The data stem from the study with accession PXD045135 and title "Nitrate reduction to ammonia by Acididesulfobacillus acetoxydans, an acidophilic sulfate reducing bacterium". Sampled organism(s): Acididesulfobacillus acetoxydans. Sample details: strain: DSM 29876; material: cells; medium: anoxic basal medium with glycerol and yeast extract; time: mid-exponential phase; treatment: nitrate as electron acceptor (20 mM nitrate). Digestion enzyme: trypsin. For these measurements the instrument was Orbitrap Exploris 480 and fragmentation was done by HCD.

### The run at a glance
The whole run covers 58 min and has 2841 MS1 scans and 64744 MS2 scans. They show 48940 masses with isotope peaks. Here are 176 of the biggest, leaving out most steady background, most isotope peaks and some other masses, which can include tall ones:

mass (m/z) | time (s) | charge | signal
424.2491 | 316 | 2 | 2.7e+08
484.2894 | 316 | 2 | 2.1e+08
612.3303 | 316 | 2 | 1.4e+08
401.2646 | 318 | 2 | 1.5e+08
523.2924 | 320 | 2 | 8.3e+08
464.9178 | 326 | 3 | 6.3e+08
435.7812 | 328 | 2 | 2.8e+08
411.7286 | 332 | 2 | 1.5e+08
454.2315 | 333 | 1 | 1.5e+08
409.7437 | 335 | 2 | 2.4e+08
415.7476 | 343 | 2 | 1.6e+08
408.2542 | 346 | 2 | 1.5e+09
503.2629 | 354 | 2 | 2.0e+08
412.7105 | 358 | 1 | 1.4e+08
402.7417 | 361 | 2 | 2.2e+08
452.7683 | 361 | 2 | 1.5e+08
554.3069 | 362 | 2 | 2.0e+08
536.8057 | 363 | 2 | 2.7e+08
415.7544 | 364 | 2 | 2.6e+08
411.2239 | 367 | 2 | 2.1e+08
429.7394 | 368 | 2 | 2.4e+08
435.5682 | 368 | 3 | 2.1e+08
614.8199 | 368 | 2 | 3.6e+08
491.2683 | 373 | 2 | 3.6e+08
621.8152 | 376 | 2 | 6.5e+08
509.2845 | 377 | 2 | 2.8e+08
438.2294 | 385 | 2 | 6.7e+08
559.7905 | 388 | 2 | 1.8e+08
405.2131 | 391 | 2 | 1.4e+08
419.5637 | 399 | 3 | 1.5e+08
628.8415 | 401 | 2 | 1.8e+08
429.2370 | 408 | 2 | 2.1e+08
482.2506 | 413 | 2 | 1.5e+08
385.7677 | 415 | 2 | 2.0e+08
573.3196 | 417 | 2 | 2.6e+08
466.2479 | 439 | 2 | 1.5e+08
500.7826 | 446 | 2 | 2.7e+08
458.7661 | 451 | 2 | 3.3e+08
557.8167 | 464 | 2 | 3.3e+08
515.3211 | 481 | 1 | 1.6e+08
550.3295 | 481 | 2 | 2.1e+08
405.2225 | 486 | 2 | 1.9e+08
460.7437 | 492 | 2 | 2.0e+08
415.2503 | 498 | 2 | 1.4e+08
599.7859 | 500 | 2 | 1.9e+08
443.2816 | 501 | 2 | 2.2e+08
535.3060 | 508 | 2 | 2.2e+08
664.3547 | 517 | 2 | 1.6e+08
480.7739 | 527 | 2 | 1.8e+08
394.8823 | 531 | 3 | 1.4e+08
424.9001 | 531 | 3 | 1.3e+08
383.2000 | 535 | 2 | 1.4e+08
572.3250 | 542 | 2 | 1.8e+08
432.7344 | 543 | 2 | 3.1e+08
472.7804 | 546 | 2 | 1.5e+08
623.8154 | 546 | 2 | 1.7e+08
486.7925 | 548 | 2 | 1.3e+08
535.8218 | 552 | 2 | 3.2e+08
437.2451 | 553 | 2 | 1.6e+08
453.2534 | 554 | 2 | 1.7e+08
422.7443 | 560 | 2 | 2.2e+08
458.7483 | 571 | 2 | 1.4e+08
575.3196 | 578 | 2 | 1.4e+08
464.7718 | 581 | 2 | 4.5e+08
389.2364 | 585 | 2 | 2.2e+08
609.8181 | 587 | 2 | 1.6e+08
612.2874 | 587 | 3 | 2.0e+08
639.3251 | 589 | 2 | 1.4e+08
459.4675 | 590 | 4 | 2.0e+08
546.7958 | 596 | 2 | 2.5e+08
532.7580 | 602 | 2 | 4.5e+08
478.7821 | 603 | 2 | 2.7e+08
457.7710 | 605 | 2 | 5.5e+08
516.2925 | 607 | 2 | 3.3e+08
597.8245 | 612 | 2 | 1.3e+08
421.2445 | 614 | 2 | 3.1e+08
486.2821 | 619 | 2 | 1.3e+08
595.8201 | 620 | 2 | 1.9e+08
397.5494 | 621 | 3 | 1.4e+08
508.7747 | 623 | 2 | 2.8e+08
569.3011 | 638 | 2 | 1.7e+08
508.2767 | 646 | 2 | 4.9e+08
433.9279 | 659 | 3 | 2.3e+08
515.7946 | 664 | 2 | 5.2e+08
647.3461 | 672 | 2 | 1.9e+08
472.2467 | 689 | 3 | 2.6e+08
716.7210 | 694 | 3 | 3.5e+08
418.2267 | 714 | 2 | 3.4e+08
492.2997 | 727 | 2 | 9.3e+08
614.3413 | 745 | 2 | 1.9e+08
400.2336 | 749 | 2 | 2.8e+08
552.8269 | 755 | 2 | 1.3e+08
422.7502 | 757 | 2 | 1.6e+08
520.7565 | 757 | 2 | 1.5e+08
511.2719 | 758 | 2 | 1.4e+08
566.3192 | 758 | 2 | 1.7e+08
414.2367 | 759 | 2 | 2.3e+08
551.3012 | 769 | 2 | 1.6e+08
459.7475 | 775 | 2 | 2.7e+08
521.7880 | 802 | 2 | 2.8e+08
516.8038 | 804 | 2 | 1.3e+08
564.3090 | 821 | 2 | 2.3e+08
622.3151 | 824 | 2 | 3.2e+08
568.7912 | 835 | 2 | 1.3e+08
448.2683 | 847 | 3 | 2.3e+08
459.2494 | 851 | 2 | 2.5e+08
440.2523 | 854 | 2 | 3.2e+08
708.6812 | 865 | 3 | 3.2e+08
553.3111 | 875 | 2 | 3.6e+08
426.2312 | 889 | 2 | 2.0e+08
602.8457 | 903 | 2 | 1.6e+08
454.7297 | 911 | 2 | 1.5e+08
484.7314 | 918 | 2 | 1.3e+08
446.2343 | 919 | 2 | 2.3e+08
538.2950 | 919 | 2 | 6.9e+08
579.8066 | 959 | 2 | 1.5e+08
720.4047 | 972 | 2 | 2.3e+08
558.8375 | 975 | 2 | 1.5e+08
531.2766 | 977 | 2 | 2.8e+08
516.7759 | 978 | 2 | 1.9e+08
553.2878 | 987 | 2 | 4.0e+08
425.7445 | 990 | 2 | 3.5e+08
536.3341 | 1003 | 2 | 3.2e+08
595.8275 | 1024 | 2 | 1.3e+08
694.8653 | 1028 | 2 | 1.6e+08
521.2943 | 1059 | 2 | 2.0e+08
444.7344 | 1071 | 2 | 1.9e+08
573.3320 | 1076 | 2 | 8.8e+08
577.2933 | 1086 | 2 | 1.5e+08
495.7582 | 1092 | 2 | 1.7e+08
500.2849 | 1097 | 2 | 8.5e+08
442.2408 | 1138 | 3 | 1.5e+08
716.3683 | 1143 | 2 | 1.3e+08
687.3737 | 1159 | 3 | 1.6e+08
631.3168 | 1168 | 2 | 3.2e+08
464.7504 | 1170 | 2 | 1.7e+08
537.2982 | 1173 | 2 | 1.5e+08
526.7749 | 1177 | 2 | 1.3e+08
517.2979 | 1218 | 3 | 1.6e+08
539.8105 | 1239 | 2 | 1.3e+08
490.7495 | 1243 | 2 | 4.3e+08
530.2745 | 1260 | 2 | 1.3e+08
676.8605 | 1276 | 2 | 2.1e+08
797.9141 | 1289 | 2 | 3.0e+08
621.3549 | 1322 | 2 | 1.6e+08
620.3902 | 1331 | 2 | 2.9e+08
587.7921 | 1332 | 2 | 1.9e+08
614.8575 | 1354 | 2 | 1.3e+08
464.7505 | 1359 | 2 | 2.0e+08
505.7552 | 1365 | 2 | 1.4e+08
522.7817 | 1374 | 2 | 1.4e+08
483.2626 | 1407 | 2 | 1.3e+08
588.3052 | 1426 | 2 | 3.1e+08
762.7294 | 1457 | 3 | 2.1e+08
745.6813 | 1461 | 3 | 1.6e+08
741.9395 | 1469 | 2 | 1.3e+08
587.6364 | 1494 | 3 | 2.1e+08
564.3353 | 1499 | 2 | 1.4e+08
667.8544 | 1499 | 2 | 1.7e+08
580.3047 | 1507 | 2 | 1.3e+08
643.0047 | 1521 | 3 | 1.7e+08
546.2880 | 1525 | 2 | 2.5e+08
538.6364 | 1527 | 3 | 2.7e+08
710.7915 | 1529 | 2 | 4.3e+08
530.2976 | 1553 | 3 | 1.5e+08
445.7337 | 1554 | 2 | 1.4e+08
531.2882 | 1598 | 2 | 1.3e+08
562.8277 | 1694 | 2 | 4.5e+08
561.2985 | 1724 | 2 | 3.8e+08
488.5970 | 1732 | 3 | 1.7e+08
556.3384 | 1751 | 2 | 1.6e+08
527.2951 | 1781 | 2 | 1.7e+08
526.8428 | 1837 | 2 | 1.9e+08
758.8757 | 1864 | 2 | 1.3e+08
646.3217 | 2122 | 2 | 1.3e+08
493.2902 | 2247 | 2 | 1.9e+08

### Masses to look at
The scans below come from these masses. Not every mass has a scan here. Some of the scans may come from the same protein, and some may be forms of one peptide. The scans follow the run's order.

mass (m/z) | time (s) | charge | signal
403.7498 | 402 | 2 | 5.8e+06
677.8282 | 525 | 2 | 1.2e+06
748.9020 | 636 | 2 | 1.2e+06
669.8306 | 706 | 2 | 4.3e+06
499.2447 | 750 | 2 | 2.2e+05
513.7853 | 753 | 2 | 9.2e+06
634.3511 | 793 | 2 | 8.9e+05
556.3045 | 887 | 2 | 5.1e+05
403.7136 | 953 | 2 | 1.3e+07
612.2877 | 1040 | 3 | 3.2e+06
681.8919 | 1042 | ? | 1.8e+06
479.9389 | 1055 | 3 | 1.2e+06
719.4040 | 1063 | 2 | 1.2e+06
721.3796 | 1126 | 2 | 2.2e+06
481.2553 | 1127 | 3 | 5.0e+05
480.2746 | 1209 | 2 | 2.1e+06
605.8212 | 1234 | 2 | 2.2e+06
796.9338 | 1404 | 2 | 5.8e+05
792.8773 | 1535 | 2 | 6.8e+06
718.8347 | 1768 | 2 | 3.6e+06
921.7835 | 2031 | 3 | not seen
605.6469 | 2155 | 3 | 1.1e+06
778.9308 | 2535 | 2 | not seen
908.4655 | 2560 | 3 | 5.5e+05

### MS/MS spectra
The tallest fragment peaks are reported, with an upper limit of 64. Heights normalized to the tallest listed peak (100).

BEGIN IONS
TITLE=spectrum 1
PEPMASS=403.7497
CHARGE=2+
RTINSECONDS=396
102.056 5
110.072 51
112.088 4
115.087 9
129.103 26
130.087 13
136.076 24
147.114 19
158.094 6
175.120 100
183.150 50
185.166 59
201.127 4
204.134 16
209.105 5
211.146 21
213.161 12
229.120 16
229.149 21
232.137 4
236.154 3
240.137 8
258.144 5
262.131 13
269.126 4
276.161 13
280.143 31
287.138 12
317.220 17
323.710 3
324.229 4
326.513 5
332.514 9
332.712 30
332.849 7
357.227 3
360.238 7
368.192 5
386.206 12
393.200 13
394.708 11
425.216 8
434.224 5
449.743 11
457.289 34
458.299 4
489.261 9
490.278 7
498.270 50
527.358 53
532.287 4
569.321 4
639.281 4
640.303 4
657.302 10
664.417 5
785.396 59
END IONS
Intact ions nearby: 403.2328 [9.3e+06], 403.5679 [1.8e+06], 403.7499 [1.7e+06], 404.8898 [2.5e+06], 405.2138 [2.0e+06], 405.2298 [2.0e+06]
Fragment annotation:
y5+	527.358
immonium H	110.072
b3+	280.143
y6++	332.712
y1-H2O+	129.103
y1+	147.114
y3+	317.220
y2+	204.134
b3-H2O+	262.131
y1-NH3+	130.087
a2+	115.087
b5+	490.278
y6+	664.417
int. PLI	324.229
Potential peptides:
  AAHPLIGK [high]
Source protein: DNA polymerase I (polA, A0A8S0WPX1)

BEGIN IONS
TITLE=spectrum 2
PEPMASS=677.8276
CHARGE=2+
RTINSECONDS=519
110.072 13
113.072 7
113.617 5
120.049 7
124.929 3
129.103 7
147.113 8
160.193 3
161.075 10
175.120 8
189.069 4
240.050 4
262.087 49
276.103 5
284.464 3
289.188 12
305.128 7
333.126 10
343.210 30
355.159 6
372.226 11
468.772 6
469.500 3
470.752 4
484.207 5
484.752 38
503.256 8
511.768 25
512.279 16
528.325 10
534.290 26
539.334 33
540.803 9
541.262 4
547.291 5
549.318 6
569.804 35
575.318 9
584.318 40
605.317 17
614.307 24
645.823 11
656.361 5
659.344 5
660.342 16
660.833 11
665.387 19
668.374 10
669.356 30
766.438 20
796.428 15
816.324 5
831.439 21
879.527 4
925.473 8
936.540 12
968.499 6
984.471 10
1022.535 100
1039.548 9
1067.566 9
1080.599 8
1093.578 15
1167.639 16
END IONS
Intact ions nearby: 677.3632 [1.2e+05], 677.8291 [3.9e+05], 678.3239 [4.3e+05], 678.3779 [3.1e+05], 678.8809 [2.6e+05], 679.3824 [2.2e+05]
Fragment annotation:
y9+	1022.535
b3+	262.087
y5+	539.334
y3+	343.210
y9++	511.768
y10+	1093.578
y7+	796.428
y6+	668.374
b4+	333.126
y1+	175.120
y9-NH3++	503.256
y8+	925.473
a4+	305.128
y10++	547.291
b8+	816.324
int. PEQE	484.207
int. GM[Oxidation]A	276.103
Potential peptides:
  GGM[Oxidation]APEQEPVPAR [high]
Source protein: DNA polymerase I (polA, A0A8S0WPX1)
Probably co-isolated: RTPLYAEHVAAK (2+, m/z 678.38): y1+ 147.113, y3+ 289.188, b7+ 831.439, b8+ 968.499, b9+ 1067.566

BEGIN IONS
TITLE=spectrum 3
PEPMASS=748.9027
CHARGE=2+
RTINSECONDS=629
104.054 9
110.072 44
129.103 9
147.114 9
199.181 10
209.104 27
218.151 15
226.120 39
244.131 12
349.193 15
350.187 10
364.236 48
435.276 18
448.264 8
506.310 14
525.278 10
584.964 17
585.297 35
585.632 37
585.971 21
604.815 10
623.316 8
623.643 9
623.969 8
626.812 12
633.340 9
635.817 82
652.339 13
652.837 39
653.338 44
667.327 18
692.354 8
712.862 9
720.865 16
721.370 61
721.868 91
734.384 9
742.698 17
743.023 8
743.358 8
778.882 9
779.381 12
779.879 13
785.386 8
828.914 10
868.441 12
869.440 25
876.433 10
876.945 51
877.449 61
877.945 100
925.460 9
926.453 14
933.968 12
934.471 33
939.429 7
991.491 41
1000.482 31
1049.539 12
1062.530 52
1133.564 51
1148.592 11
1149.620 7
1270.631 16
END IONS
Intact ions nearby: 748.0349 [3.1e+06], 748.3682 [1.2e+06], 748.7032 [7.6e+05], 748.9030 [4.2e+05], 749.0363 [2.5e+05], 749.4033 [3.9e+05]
Fragment annotation:
y13++	635.817
y11+	1062.530
y12+	1133.564
b3+	364.236
immonium H	110.072
y10+	991.491
y9+	934.471
b4+	435.276
b14-NH3++	667.327
y13+	1270.631
y3+	349.193
y2+	218.151
b5+	506.310
y13-H2O++	626.812
b11+	1049.539
b12+	1148.592
b11++	525.278
a2+	199.181
immonium M	104.054
y1+	147.114
y1-H2O+	129.103
y7+	734.384
y6+	633.340
y4+	448.264
y14++	692.354
Potential peptides:
  IIHAAGAETGQVMAK [high]
Source protein: Aminodeoxyfutalosine synthase (mqnE, A0A8S0WGB4)

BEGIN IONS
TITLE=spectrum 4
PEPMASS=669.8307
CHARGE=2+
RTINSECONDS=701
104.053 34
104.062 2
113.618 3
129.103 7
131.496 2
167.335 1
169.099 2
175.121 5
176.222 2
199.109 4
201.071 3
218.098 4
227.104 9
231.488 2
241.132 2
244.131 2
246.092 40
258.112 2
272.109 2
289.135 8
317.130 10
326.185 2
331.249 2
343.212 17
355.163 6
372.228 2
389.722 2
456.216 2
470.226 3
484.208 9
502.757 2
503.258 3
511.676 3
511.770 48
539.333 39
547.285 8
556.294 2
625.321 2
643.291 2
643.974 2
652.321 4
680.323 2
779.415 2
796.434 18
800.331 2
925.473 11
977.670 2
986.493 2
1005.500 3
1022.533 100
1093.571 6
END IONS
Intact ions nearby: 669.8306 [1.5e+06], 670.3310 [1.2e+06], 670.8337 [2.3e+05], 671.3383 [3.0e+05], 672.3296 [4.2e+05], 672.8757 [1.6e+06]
Compared with scan 2, this peptide measures about 15.99 Da lighter. The peaks in common include scan 2's y3+, y5+, y7+, y8+, y9+, y9++, y10+ and y10++. Moved by the same mass: that scan's b3+ to 246.092, b4+ to 317.130, b8+ to 800.331.
Fragment annotation:
y9+	1022.533
y9++	511.770
b3+	246.092
y5+	539.333
immonium M	104.053
y7+	796.434
y3+	343.212
y8+	925.473
b4+	317.130
int. PE	227.104
int. PEQE	484.208
a4+	289.135
y10++	547.285
y10+	1093.571
int. PEQ	355.163
y1+	175.121
int. PE-CO	199.109
a3+	218.098
y9-NH3++	503.258
y9-NH3+	1005.500
y7-NH3+	779.415
y3-NH3+	326.185
int. AP	169.099
int. EQ	258.112
b8+	800.331
y7-H2O++	389.722
Potential peptides:
  GGMAPEQEPVPAR [high]
Source protein: DNA polymerase I (polA, A0A8S0WPX1)

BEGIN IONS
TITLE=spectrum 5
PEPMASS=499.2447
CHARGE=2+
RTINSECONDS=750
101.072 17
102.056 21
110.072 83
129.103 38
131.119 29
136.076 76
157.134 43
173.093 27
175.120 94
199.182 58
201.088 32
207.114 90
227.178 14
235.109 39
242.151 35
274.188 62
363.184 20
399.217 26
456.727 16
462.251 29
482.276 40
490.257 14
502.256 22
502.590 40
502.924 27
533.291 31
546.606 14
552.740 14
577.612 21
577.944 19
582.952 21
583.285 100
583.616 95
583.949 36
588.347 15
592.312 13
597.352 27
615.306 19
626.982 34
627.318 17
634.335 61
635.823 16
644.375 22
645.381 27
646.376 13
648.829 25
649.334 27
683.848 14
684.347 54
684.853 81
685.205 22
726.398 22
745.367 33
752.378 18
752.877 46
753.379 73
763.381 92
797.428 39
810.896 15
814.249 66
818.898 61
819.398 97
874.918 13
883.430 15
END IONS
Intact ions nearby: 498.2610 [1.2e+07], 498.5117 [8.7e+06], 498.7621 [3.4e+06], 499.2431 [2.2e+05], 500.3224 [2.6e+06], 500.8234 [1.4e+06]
Fragment annotation:
y1+	175.120
y7+	763.381
a2+	207.114
immonium Y	136.076
y6+	634.335
b2+	235.109
y7-H2O+	745.367
y5+	533.291
y4+	462.251
immonium E	102.056
y3+	363.184
Potential peptides:
  AYETAVGMR [high]
Source protein: S-adenosylmethionine:tRNA ribosyltransferase-isomerase (queA, A0A8S0WG88)

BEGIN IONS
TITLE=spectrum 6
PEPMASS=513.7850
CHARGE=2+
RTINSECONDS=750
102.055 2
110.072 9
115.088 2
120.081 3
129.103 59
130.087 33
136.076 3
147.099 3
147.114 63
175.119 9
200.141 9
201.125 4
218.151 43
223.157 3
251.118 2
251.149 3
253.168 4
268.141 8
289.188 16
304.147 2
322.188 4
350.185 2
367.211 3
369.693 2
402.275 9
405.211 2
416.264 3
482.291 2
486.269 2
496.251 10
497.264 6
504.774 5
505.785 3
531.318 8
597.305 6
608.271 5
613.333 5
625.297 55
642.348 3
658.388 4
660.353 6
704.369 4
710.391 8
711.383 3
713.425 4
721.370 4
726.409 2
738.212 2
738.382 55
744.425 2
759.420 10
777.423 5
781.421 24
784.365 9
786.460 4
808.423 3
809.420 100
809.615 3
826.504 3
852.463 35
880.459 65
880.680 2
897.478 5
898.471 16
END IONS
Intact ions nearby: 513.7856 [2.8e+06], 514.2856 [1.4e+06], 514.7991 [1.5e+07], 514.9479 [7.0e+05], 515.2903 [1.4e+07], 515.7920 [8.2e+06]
Fragment annotation:
b7+	809.420
b8+	880.459
y1+	147.114
y1-H2O+	129.103
b6+	738.382
b5+	625.297
y2+	218.151
a8+	852.463
y1-NH3+	130.087
a7+	781.421
y3+	289.188
y7+	759.420
b4+	496.251
y2-H2O+	200.141
y4+	402.275
a6+	710.391
b2+	268.141
y5+	531.318
y6+	660.353
a5+	597.305
parent-H2O++	504.774
b5-NH3+	608.271
y2-NH3+	201.125
y6-H2O+	642.348
b3+	367.211
b3-NH3+	350.185
b2-NH3+	251.118
immonium E	102.055
b6++	369.693
b5-H2O++	304.147
b7++	405.211
Potential peptides:
  [Gln->pyro-Glu]-QRVEELAAK [high]
Source protein: NADH-quinone oxidoreductase (DEACI_0889, A0A8S0WHH3)

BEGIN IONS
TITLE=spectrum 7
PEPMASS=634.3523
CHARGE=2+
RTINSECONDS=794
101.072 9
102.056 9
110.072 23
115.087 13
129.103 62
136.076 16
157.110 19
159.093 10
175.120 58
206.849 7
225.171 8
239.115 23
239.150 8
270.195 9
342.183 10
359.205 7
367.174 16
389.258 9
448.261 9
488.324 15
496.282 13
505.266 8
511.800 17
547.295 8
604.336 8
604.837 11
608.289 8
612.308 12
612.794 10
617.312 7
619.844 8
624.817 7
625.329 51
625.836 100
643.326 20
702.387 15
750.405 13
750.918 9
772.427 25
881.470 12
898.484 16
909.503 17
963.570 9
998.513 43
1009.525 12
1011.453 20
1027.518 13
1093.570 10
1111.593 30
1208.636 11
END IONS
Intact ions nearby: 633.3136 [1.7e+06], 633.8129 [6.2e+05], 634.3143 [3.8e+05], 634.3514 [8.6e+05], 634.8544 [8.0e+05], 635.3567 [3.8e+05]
Fragment annotation:
parent-NH3++	625.836
y1+	175.120
y8+	998.513
y9+	1111.593
b6+	772.427
immonium H	110.072
y1-H2O+	157.110
b7+	909.503
immonium Y	136.076
b4+	496.282
y3-NH3+	342.183
b9+	1093.570
b2+	270.195
immonium E	102.056
b9++	547.295
y3+	359.205
Potential peptides:
  RIPELYHPSR [high]
Source protein: DNA polymerase I (polA, A0A8S0WPX1)

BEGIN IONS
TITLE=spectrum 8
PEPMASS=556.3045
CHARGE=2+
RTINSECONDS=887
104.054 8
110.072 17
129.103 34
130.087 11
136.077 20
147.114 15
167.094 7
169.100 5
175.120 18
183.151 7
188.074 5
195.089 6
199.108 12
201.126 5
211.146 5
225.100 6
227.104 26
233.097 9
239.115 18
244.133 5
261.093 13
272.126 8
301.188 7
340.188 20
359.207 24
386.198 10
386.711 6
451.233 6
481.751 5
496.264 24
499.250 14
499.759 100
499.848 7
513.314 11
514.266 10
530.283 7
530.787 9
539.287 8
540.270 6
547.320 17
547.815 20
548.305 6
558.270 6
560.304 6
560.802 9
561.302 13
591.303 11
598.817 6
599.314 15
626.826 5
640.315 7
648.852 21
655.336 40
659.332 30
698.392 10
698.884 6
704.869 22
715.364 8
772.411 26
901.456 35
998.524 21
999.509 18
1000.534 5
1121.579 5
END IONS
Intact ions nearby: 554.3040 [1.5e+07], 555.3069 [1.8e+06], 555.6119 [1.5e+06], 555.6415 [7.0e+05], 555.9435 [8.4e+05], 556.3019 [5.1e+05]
Relative to scan 7, the neutral mass is about 156.10 Da lighter. The peaks in common include that scan's y1+, y3+ and y8+. Moved by the same mass: that scan's b4+ to 340.188 (b3+ here).
Fragment annotation:
y8++	499.759
y7+	901.456
y5+	659.332
y6+	772.411
y3+	359.207
y4+	496.264
y8+	998.524
b3+	340.188
immonium Y	136.077
y1+	175.120
immonium H	110.072
int. PELYH	640.315
a2+	183.151
y6++	386.711
y7++	451.233
b2+	211.146
Potential peptides:
  IPELYHPSR [high]
Source protein: DNA polymerase I (polA, A0A8S0WPX1)

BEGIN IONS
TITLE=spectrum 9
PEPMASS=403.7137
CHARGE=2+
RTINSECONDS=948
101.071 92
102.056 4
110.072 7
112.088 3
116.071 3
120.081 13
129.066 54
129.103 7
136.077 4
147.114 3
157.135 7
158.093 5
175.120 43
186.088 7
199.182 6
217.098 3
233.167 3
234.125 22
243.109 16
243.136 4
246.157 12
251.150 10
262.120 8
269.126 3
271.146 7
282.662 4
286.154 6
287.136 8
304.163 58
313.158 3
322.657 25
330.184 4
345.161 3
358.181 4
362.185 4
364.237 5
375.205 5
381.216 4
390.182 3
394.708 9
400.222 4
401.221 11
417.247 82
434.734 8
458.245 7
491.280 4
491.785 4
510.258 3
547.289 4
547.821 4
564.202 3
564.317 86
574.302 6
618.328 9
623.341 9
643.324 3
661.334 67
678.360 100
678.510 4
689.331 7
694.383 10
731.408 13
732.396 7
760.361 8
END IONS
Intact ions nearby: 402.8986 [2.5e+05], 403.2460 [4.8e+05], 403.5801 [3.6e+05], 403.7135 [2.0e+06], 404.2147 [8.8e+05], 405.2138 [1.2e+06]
Fragment annotation:
y5+	678.360
a2+	101.071
y4+	564.317
y3+	417.247
y5-NH3+	661.334
y2+	304.163
b2+	129.066
y1+	175.120
int. NF-CO	234.125
b3+	243.109
immonium F	120.081
parent-H2O++	394.708
int. NF	262.120
y2-NH3+	287.136
int. AN	186.088
y2-H2O+	286.154
y6++	375.205
y1-NH3+	158.093
a4+	362.185
y4-NH3+	547.289
y3-NH3+	400.222
immonium E	102.056
y4++	282.662
int. LE	243.136
immonium R-NH3	112.088
b4+	390.182
Potential peptides:
  GANFLER [high]
Source protein: NADH-quinone oxidoreductase (DEACI_0889, A0A8S0WHH3)

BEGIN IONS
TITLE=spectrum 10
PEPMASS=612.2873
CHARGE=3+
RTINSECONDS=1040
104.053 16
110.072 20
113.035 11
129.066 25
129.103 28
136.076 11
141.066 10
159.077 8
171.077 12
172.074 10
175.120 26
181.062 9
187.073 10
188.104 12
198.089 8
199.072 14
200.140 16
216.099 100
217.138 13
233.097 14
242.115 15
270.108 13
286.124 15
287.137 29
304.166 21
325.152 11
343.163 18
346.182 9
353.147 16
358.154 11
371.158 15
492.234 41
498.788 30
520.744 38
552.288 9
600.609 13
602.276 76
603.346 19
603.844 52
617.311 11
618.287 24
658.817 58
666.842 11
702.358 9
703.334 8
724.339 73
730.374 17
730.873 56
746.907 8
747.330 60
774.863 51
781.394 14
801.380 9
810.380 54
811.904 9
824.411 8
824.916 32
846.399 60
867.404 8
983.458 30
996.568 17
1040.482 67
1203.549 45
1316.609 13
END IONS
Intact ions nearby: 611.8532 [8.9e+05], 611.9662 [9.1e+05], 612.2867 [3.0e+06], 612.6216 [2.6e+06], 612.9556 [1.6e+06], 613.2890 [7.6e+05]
Fragment annotation:
b2+	216.099
y10++	602.276
y12++	724.339
y9+	1040.482
y7+	846.399
y6+	747.330
y11++	658.817
y14++	810.380
y13++	774.863
y10+	1203.549
y8++	492.234
y9++	520.744
y8+	983.458
b3+	287.137
y1+	175.120
y5+	618.287
y2+	304.166
immonium H	110.072
int. VEN	343.163
immonium M	104.053
b4-NH3+	371.158
b2-NH3+	199.072
int. TM	233.097
b3-NH3+	270.108
a2+	188.104
immonium Y	136.076
int. VEN-H2O	325.152
int. YGH	358.154
y14-H2O++	801.380
int. TML	346.182
b2-H2O+	198.089
y15++	867.404
Potential peptides:
  TNATMLYGHVENAEER [high]
Source protein: Aminodeoxyfutalosine synthase (mqnE, A0A8S0WGB4)

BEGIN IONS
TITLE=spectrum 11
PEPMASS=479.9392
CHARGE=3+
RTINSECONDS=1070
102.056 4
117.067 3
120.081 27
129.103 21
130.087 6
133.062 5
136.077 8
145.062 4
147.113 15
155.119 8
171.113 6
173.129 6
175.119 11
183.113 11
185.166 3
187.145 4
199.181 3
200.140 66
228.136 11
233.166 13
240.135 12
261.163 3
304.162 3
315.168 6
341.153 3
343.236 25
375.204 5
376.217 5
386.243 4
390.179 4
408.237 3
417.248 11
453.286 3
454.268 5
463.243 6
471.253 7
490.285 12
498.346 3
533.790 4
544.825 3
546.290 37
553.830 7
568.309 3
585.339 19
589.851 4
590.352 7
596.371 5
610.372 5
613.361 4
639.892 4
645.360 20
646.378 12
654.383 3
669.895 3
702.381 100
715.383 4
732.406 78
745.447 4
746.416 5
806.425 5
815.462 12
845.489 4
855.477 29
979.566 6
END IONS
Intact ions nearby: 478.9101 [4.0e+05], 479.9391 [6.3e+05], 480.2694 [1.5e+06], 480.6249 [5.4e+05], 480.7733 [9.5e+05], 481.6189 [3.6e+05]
Fragment annotation:
b7-NH3+	702.381
y2-H2O+	200.140
y1-H2O+	129.103
y1+	147.113
immonium Y	136.077
y6+	590.352
y1-NH3+	130.087
y8+	806.425
y4+	376.217
immonium E	102.056
y11-H2O++	568.309
Potential peptides:
  VKGAYLSETLSAAK [fairly high]
Source protein: NADH-quinone oxidoreductase (DEACI_0889, A0A8S0WHH3)
Probably co-isolated: GSLGVELER (2+, m/z 480.26): b2+ 145.062, y1+ 175.119, y2+ 304.162, b4+ 315.168, y3+ 417.248, y4+ 546.290, y5+ 645.360, y7+ 815.462

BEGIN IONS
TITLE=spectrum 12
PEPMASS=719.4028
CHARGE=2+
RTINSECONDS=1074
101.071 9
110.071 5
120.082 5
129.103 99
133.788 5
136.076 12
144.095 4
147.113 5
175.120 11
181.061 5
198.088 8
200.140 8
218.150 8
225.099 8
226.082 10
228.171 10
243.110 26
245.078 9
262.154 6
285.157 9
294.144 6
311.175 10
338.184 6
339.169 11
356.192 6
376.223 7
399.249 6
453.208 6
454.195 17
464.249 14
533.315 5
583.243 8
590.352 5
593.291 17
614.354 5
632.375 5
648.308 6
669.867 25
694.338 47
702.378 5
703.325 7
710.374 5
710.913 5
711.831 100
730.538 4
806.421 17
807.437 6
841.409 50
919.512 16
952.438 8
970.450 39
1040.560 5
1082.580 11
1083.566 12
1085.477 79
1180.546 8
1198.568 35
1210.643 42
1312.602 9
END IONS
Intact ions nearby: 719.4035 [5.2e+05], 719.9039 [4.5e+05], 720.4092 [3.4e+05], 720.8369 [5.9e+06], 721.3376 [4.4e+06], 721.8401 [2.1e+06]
Same neutral mass as scan 11, at another charge and at about the same time. The peaks in common include scan 11's y1+, y4+, y6+ and y8+.
Fragment annotation:
y1-H2O+	129.103
y12+	1210.643
y13++	669.867
y8+	806.421
y9+	919.512
immonium Y	136.076
y10+	1082.580
b2+	228.171
y2+	218.150
y2-H2O+	200.140
y4+	376.223
y6+	590.352
b7-NH3+	702.378
b6+	632.375
y1+	147.113
Potential peptides:
  VKGAYLSETLSAAK [high]
Source protein: NADH-quinone oxidoreductase (DEACI_0889, A0A8S0WHH3)

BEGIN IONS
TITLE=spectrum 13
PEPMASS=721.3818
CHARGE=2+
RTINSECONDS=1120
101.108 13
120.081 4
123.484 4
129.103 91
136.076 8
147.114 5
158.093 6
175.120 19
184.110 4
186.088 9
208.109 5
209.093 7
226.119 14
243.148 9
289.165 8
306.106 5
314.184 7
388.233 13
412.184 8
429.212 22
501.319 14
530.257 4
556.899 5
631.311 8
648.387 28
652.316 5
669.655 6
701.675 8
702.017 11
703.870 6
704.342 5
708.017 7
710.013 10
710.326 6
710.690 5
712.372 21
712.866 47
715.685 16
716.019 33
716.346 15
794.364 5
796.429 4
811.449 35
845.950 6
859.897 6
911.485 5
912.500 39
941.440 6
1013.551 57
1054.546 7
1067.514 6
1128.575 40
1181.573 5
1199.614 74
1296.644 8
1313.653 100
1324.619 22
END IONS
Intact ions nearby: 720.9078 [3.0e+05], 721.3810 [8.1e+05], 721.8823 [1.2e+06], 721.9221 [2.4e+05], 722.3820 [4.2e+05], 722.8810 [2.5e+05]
Fragment annotation:
y11+	1313.653
y10+	1199.614
y8+	1013.551
parent-NH3++	712.866
y9+	1128.575
y7+	912.500
y6+	811.449
y5+	648.387
b4+	429.212
parent-H2O++	712.372
y1+	175.120
b2-NH3+	226.119
y4+	501.319
y3+	388.233
a1+	101.108
int. NA	186.088
b2+	243.148
b4-NH3+	412.184
b6+	631.311
y11-NH3+	1296.644
immonium Y	136.076
y2+	289.165
b3+	314.184
b8+	941.440
y1-NH3+	158.093
b7+	794.364
b5+	530.257
immonium F	120.081
Potential peptides:
  KNADTTYFIVNR [high]
Source protein: Aminodeoxyfutalosine synthase (mqnE, A0A8S0WGB4)

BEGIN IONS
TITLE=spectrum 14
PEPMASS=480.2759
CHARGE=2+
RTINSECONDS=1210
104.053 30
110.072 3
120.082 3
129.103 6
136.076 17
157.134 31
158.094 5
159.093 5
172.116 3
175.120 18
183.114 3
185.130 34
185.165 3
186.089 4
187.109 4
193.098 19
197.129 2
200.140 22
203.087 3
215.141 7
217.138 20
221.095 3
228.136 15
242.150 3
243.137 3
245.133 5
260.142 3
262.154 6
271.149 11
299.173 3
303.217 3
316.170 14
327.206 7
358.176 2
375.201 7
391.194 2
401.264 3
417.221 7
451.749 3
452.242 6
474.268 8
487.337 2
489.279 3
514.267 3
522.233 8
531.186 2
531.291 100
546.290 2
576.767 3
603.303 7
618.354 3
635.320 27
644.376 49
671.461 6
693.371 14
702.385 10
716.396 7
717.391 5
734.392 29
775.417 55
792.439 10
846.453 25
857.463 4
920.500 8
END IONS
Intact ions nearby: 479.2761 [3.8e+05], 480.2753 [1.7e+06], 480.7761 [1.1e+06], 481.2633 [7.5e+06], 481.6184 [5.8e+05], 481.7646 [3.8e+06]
Fragment annotation:
y5+	531.291
y7+	775.417
y6+	644.376
b2+	185.130
a2+	157.134
immonium M	104.053
y8+	846.453
int. MI-CO	217.138
y1+	175.120
b3+	316.170
y4+	474.268
y3+	375.201
y1-NH3+	158.094
int. MI	245.133
int. AM	203.087
y5-NH3+	514.267
y3-NH3+	358.176
Potential peptides:
  LAMIGVAER [high]
Source protein: DNA polymerase I (polA, A0A8S0WPX1)
Probably co-isolated: NLVLMESR (2+, m/z 481.26): b2+ 228.136, y2+ 262.154, b3+ 327.206, y3+ 391.194, y4+ 522.233, y5+ 635.320, y6+ 734.392

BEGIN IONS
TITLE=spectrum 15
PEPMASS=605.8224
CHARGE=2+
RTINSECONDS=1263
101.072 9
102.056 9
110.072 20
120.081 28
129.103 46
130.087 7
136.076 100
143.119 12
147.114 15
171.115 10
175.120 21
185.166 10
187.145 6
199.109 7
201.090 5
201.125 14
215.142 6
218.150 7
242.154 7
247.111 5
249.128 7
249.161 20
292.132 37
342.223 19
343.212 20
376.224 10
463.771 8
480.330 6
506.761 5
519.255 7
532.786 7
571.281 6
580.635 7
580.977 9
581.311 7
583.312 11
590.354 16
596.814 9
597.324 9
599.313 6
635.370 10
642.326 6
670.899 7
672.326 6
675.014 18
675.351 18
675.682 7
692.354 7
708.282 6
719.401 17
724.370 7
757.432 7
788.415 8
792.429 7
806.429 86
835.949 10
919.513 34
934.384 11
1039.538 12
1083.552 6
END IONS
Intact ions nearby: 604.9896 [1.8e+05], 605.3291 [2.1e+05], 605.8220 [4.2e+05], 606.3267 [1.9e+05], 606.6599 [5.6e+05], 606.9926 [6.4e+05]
Relative to scan 12, the neutral mass is about 227.16 Da lighter. The peaks in common include that scan's y1+, y2+, y4+, y6+, y8+ and y9+.
Fragment annotation:
immonium Y	136.076
y8+	806.429
y1-H2O+	129.103
b3+	292.132
y9+	919.513
y7+	719.401
y6+	590.354
y1+	147.114
y2-NH3+	201.125
y4+	376.224
a2+	101.072
immonium E	102.056
parent-H2O++	596.814
y8-H2O+	788.415
y10-H2O++	532.786
y2+	218.150
y1-NH3+	130.087
int. TL	215.142
int. TL-CO	187.145
Potential peptides:
  GAYLSETLSAAK [high]
Source protein: NADH-quinone oxidoreductase (DEACI_0889, A0A8S0WHH3)

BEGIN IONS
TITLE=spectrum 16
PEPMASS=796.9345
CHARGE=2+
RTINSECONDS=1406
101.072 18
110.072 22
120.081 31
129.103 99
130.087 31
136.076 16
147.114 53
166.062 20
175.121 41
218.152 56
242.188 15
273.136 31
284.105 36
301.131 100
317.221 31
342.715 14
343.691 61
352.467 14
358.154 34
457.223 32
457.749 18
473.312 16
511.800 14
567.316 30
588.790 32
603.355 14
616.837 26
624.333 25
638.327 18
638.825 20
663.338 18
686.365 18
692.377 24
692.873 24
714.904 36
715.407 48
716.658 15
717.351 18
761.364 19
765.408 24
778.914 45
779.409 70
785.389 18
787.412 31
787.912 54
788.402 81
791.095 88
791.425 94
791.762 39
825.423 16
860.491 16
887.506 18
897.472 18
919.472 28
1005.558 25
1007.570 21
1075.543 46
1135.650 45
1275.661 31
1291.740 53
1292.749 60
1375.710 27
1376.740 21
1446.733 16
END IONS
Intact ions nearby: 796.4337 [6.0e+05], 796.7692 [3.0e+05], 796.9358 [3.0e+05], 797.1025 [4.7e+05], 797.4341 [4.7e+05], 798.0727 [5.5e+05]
Fragment annotation:
b2+	301.131
y1-H2O+	129.103
y12+ iso1	1292.749
y2+	218.152
parent-NH3++	787.912
y12+	1291.740
y1+	147.114
y13++ iso1	715.407
y10+	1135.650
y13++	714.904
b3+	358.154
b10++	588.790
b4+	457.223
b11+	1275.661
y1-NH3+	130.087
y3+	317.221
a2+	273.136
b5-H2O+	567.316
immonium H	110.072
b11++ iso1	638.825
b11++	638.327
immonium Y	136.076
y5+	473.312
y8-H2O+	860.491
Potential peptides:
  YHGVKEYLEGVVAK as its M+1 isotope [high]
Source protein: DNA polymerase I (polA, A0A8S0WPX1)

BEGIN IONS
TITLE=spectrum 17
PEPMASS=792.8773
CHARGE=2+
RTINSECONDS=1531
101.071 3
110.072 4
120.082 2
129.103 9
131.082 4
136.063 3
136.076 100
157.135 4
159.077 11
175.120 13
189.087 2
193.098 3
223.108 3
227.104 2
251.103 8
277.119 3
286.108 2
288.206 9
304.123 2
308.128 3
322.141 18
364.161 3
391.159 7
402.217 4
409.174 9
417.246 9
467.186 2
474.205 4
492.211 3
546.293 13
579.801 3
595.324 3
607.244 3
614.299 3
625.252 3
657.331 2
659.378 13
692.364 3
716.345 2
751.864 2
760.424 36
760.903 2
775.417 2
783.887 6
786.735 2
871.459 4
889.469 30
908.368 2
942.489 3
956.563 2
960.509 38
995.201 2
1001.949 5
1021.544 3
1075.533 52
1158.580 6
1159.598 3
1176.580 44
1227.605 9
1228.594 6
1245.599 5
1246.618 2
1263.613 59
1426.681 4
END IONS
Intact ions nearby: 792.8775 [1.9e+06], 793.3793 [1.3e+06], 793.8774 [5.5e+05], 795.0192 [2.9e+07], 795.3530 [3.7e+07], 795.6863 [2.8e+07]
Fragment annotation:
immonium Y	136.076
y11+	1263.613
y9+	1075.533
y10+	1176.580
y8+	960.509
y6+	760.424
y7+	889.469
b3+	322.141
y4+	546.293
y1+	175.120
y5+	659.378
b2+	159.077
y2+	288.206
b4+	409.174
y3+	417.246
int. YS	251.103
b4-H2O+	391.159
y10-H2O+	1158.580
y11-H2O+	1245.599
a2+	131.082
y12+	1426.681
y7-H2O+	871.459
b6+	625.252
b6-H2O+	607.244
y8-H2O+	942.489
b5-H2O+	492.211
int. YS-CO	223.108
int. GYS	308.128
b9-H2O+	908.368
int. ST	189.087
Potential peptides:
  TGYSTDAETLEELR [high]
Source protein: DNA polymerase I (polA, A0A8S0WPX1)

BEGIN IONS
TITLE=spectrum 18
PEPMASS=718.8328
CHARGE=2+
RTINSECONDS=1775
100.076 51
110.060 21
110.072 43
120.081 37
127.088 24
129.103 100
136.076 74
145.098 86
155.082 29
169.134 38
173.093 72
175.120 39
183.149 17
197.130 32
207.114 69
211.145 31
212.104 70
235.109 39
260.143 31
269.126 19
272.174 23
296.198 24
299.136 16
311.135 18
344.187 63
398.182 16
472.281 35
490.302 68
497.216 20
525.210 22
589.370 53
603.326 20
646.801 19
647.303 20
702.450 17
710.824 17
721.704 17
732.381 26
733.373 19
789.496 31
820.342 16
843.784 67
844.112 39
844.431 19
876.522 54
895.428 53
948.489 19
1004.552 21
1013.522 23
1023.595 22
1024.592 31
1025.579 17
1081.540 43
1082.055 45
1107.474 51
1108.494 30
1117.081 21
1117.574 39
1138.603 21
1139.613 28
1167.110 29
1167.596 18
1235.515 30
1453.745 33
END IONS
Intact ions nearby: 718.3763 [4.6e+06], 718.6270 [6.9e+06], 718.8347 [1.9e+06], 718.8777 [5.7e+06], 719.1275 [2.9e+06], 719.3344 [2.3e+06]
Fragment annotation:
immonium Y	136.076
y3+	344.187
y7+	895.428
y4+	472.281
y6+	732.381
b5-NH3+	525.210
y5+	603.326
y10++ iso1	647.303
y10++	646.801
Potential peptides:
  SGPNWYEMKPLD [fairly high]
Source protein: DNA polymerase I (polA, A0A8S0WPX1)
Probably co-isolated: ATGNPVVAHEVTNKGEQDFSSLVTTLR (4+, m/z 718.37): b2+ 173.093, y1+ 175.120, y4+ 490.302, y5+ 589.370, y7+ 789.496, y8+ 876.522, y9+ 1023.595

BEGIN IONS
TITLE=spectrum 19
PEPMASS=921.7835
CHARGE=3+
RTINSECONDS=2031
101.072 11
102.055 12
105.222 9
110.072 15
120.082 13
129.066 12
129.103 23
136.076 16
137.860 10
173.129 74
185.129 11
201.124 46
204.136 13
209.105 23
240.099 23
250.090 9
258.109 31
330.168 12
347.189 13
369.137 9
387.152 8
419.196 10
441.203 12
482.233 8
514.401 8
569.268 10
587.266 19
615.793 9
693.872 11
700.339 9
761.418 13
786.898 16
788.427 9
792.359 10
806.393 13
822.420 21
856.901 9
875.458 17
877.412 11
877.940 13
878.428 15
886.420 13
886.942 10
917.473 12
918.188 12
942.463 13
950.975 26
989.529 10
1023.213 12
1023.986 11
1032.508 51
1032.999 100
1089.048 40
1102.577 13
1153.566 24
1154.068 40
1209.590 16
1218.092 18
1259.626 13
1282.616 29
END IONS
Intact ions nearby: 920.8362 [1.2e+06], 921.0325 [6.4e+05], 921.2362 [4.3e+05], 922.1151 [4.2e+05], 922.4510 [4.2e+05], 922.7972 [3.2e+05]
Fragment annotation:
a2+	173.129
y18++	1032.508
b2+	201.124
y20++ iso1	1154.068
y19++	1089.048
int. EQ	258.109
y17++	950.975
y20++	1153.566
int. EQ-H2O	240.099
y1-H2O+	129.103
y15++	822.420
b5+	587.266
y8+	875.458
y14++	786.898
immonium Y	136.076
immonium H	110.072
immonium F	120.082
y16-NH3++	877.940
y2+	204.136
y10+	1102.577
y17-NH3++	942.463
y7+	761.418
b4-NH3+	441.203
b3+	330.168
int. AG	129.066
immonium E	102.055
y12++	693.872
y18-NH3++	1023.986
immonium Q	101.072
b5-H2O+	569.268
b6+	700.339
int. EQE	387.152
Potential peptides:
  SLEQEIYEQAGEHFNINSTQQLGK [high]
Source protein: DNA polymerase I (polA, A0A8S0WPX1)

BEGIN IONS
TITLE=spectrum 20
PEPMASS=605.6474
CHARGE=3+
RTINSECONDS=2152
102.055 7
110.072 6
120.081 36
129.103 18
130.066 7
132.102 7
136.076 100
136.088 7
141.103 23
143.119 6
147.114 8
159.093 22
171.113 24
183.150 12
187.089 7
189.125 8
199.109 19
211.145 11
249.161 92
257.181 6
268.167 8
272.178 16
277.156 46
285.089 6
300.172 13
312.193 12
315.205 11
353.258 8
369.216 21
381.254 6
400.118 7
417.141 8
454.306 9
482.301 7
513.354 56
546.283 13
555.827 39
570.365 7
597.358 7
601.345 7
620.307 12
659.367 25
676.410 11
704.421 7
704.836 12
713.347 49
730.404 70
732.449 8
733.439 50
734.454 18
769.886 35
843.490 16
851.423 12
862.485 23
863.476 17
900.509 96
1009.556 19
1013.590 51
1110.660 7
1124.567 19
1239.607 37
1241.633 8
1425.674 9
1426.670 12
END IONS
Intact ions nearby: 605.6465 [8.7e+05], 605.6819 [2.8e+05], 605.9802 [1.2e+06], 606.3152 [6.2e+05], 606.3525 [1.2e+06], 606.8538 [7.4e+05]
Fragment annotation:
immonium Y	136.076
a2+	249.161
y4+	513.354
y6+	733.439
y11++	713.347
b2+	277.156
y10+	1239.607
immonium F	120.081
y12++	769.886
y7+	862.485
immonium W	159.093
y8+	1009.556
y1-H2O+	129.103
int. LW-CO	272.178
int. LW	300.172
int. PL-CO	183.150
y13++	851.423
y10++	620.307
y11-NH3++	704.836
int. PL	211.145
int. WDD	417.141
y1+	147.114
immonium E	102.055
y4++	257.181
Potential peptides:
  IYLWDDFEGYPLRK [high]
Source protein: NADH-quinone oxidoreductase (DEACI_0889, A0A8S0WHH3)
Probably co-isolated: TPLGIALNWAR (2+, m/z 606.35): b2+ 199.109, b3+ 312.193, b4+ 369.216, b5+ 482.301, y4+ 546.283, y5+ 659.367, y6+ 730.404, y7+ 843.490, y8+ 900.509, y9+ 1013.590

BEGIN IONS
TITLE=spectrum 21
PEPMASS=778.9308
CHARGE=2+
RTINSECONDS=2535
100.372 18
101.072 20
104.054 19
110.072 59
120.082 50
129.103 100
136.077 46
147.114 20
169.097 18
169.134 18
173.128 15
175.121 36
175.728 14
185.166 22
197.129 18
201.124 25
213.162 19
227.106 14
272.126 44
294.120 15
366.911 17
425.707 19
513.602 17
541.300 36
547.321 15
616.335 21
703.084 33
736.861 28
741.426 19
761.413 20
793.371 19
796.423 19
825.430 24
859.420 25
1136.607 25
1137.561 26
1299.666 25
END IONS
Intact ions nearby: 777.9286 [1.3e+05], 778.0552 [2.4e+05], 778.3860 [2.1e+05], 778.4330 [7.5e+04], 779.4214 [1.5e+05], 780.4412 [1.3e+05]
Fragment annotation: none
Potential peptides: no confident match

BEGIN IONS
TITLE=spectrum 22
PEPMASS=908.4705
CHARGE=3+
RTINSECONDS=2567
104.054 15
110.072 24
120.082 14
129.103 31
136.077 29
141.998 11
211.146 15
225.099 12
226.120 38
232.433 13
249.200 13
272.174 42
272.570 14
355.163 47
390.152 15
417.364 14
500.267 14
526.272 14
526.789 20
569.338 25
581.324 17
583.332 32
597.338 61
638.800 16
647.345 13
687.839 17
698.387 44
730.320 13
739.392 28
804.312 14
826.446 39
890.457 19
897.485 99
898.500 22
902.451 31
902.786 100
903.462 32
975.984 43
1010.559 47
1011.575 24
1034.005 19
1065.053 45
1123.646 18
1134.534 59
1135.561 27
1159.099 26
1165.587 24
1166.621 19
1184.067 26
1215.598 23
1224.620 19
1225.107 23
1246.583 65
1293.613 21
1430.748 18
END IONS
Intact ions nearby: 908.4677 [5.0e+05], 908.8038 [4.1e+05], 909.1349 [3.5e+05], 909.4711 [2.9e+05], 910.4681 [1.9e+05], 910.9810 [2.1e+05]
Fragment annotation:
parent-NH3+++	902.786
y8+	897.485
b10+	1246.583
y5+	597.338
int. PQE	355.163
y9+	1010.559
y6+	698.387
y2+	272.174
y7+	826.446
int. PQ	226.120
parent-H2O+++	902.451
immonium Y	136.077
y13++	739.392
y10+	1123.646
immonium M	104.054
int. LP	211.146
immonium F	120.082
Potential peptides:
  MKVSDFDFYLPQELIAQTPVEPR [fairly high]
Source protein: S-adenosylmethionine:tRNA ribosyltransferase-isomerase (queA, A0A8S0WG88)

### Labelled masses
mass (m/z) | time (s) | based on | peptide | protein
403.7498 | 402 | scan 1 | AAHPLIGK | polA
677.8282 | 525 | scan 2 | GGM[Oxidation]APEQEPVPAR | polA
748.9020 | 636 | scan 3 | IIHAAGAETGQVMAK | mqnE
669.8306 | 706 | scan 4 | GGMAPEQEPVPAR | polA
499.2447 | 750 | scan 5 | AYETAVGMR | queA
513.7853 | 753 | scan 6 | [Gln->pyro-Glu]-QRVEELAAK | NADH-quinone oxidoreductase (A0A8S0WHH3)
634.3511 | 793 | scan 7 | RIPELYHPSR | polA
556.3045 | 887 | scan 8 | IPELYHPSR | polA
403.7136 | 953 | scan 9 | GANFLER | NADH-quinone oxidoreductase (A0A8S0WHH3)
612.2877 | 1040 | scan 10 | TNATMLYGHVENAEER | mqnE
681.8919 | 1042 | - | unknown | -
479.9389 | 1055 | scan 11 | VKGAYLSETLSAAK | NADH-quinone oxidoreductase (A0A8S0WHH3)
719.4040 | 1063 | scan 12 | VKGAYLSETLSAAK | NADH-quinone oxidoreductase (A0A8S0WHH3)
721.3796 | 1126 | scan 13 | KNADTTYFIVNR | mqnE
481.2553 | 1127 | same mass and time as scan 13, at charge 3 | KNADTTYFIVNR | mqnE
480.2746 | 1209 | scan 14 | LAMIGVAER | polA
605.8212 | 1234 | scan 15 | GAYLSETLSAAK | NADH-quinone oxidoreductase (A0A8S0WHH3)
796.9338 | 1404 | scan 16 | YHGVKEYLEGVVAK as its M+1 isotope | polA
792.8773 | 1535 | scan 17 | TGYSTDAETLEELR | polA
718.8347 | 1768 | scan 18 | SGPNWYEMKPLD | polA
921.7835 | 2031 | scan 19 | SLEQEIYEQAGEHFNINSTQQLGK | polA
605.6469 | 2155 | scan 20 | IYLWDDFEGYPLRK | NADH-quinone oxidoreductase (A0A8S0WHH3)
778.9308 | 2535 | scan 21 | unknown | -
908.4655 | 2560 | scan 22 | MKVSDFDFYLPQELIAQTPVEPR | queA

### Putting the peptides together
- Scans 1, 2, 4, 7, 8, 14, 16, 17, 18 and 19: 9 peptides of DNA polymerase I (polA, A0A8S0WPX1). These scans cover residues 343-355, 629-652, 668-689, 857-870, 886-895, 920-928 and 980-991 of its 991 residues.
- Scans 3, 10 and 13: 3 peptides of Aminodeoxyfutalosine synthase (mqnE, A0A8S0WGB4). These scans cover residues 51-62, 216-231 and 326-340 of its 373 residues.
- Scans 5 and 22: 2 peptides of S-adenosylmethionine:tRNA ribosyltransferase-isomerase (queA, A0A8S0WG88). These scans cover residues 1-23 and 320-328 of its 341 residues.
- Scans 6, 9, 11, 12, 15 and 20: 5 peptides of NADH-quinone oxidoreductase (DEACI_0889, A0A8S0WHH3). These scans cover residues 9-17, 33-46, 105-111 and 130-143 of its 163 residues.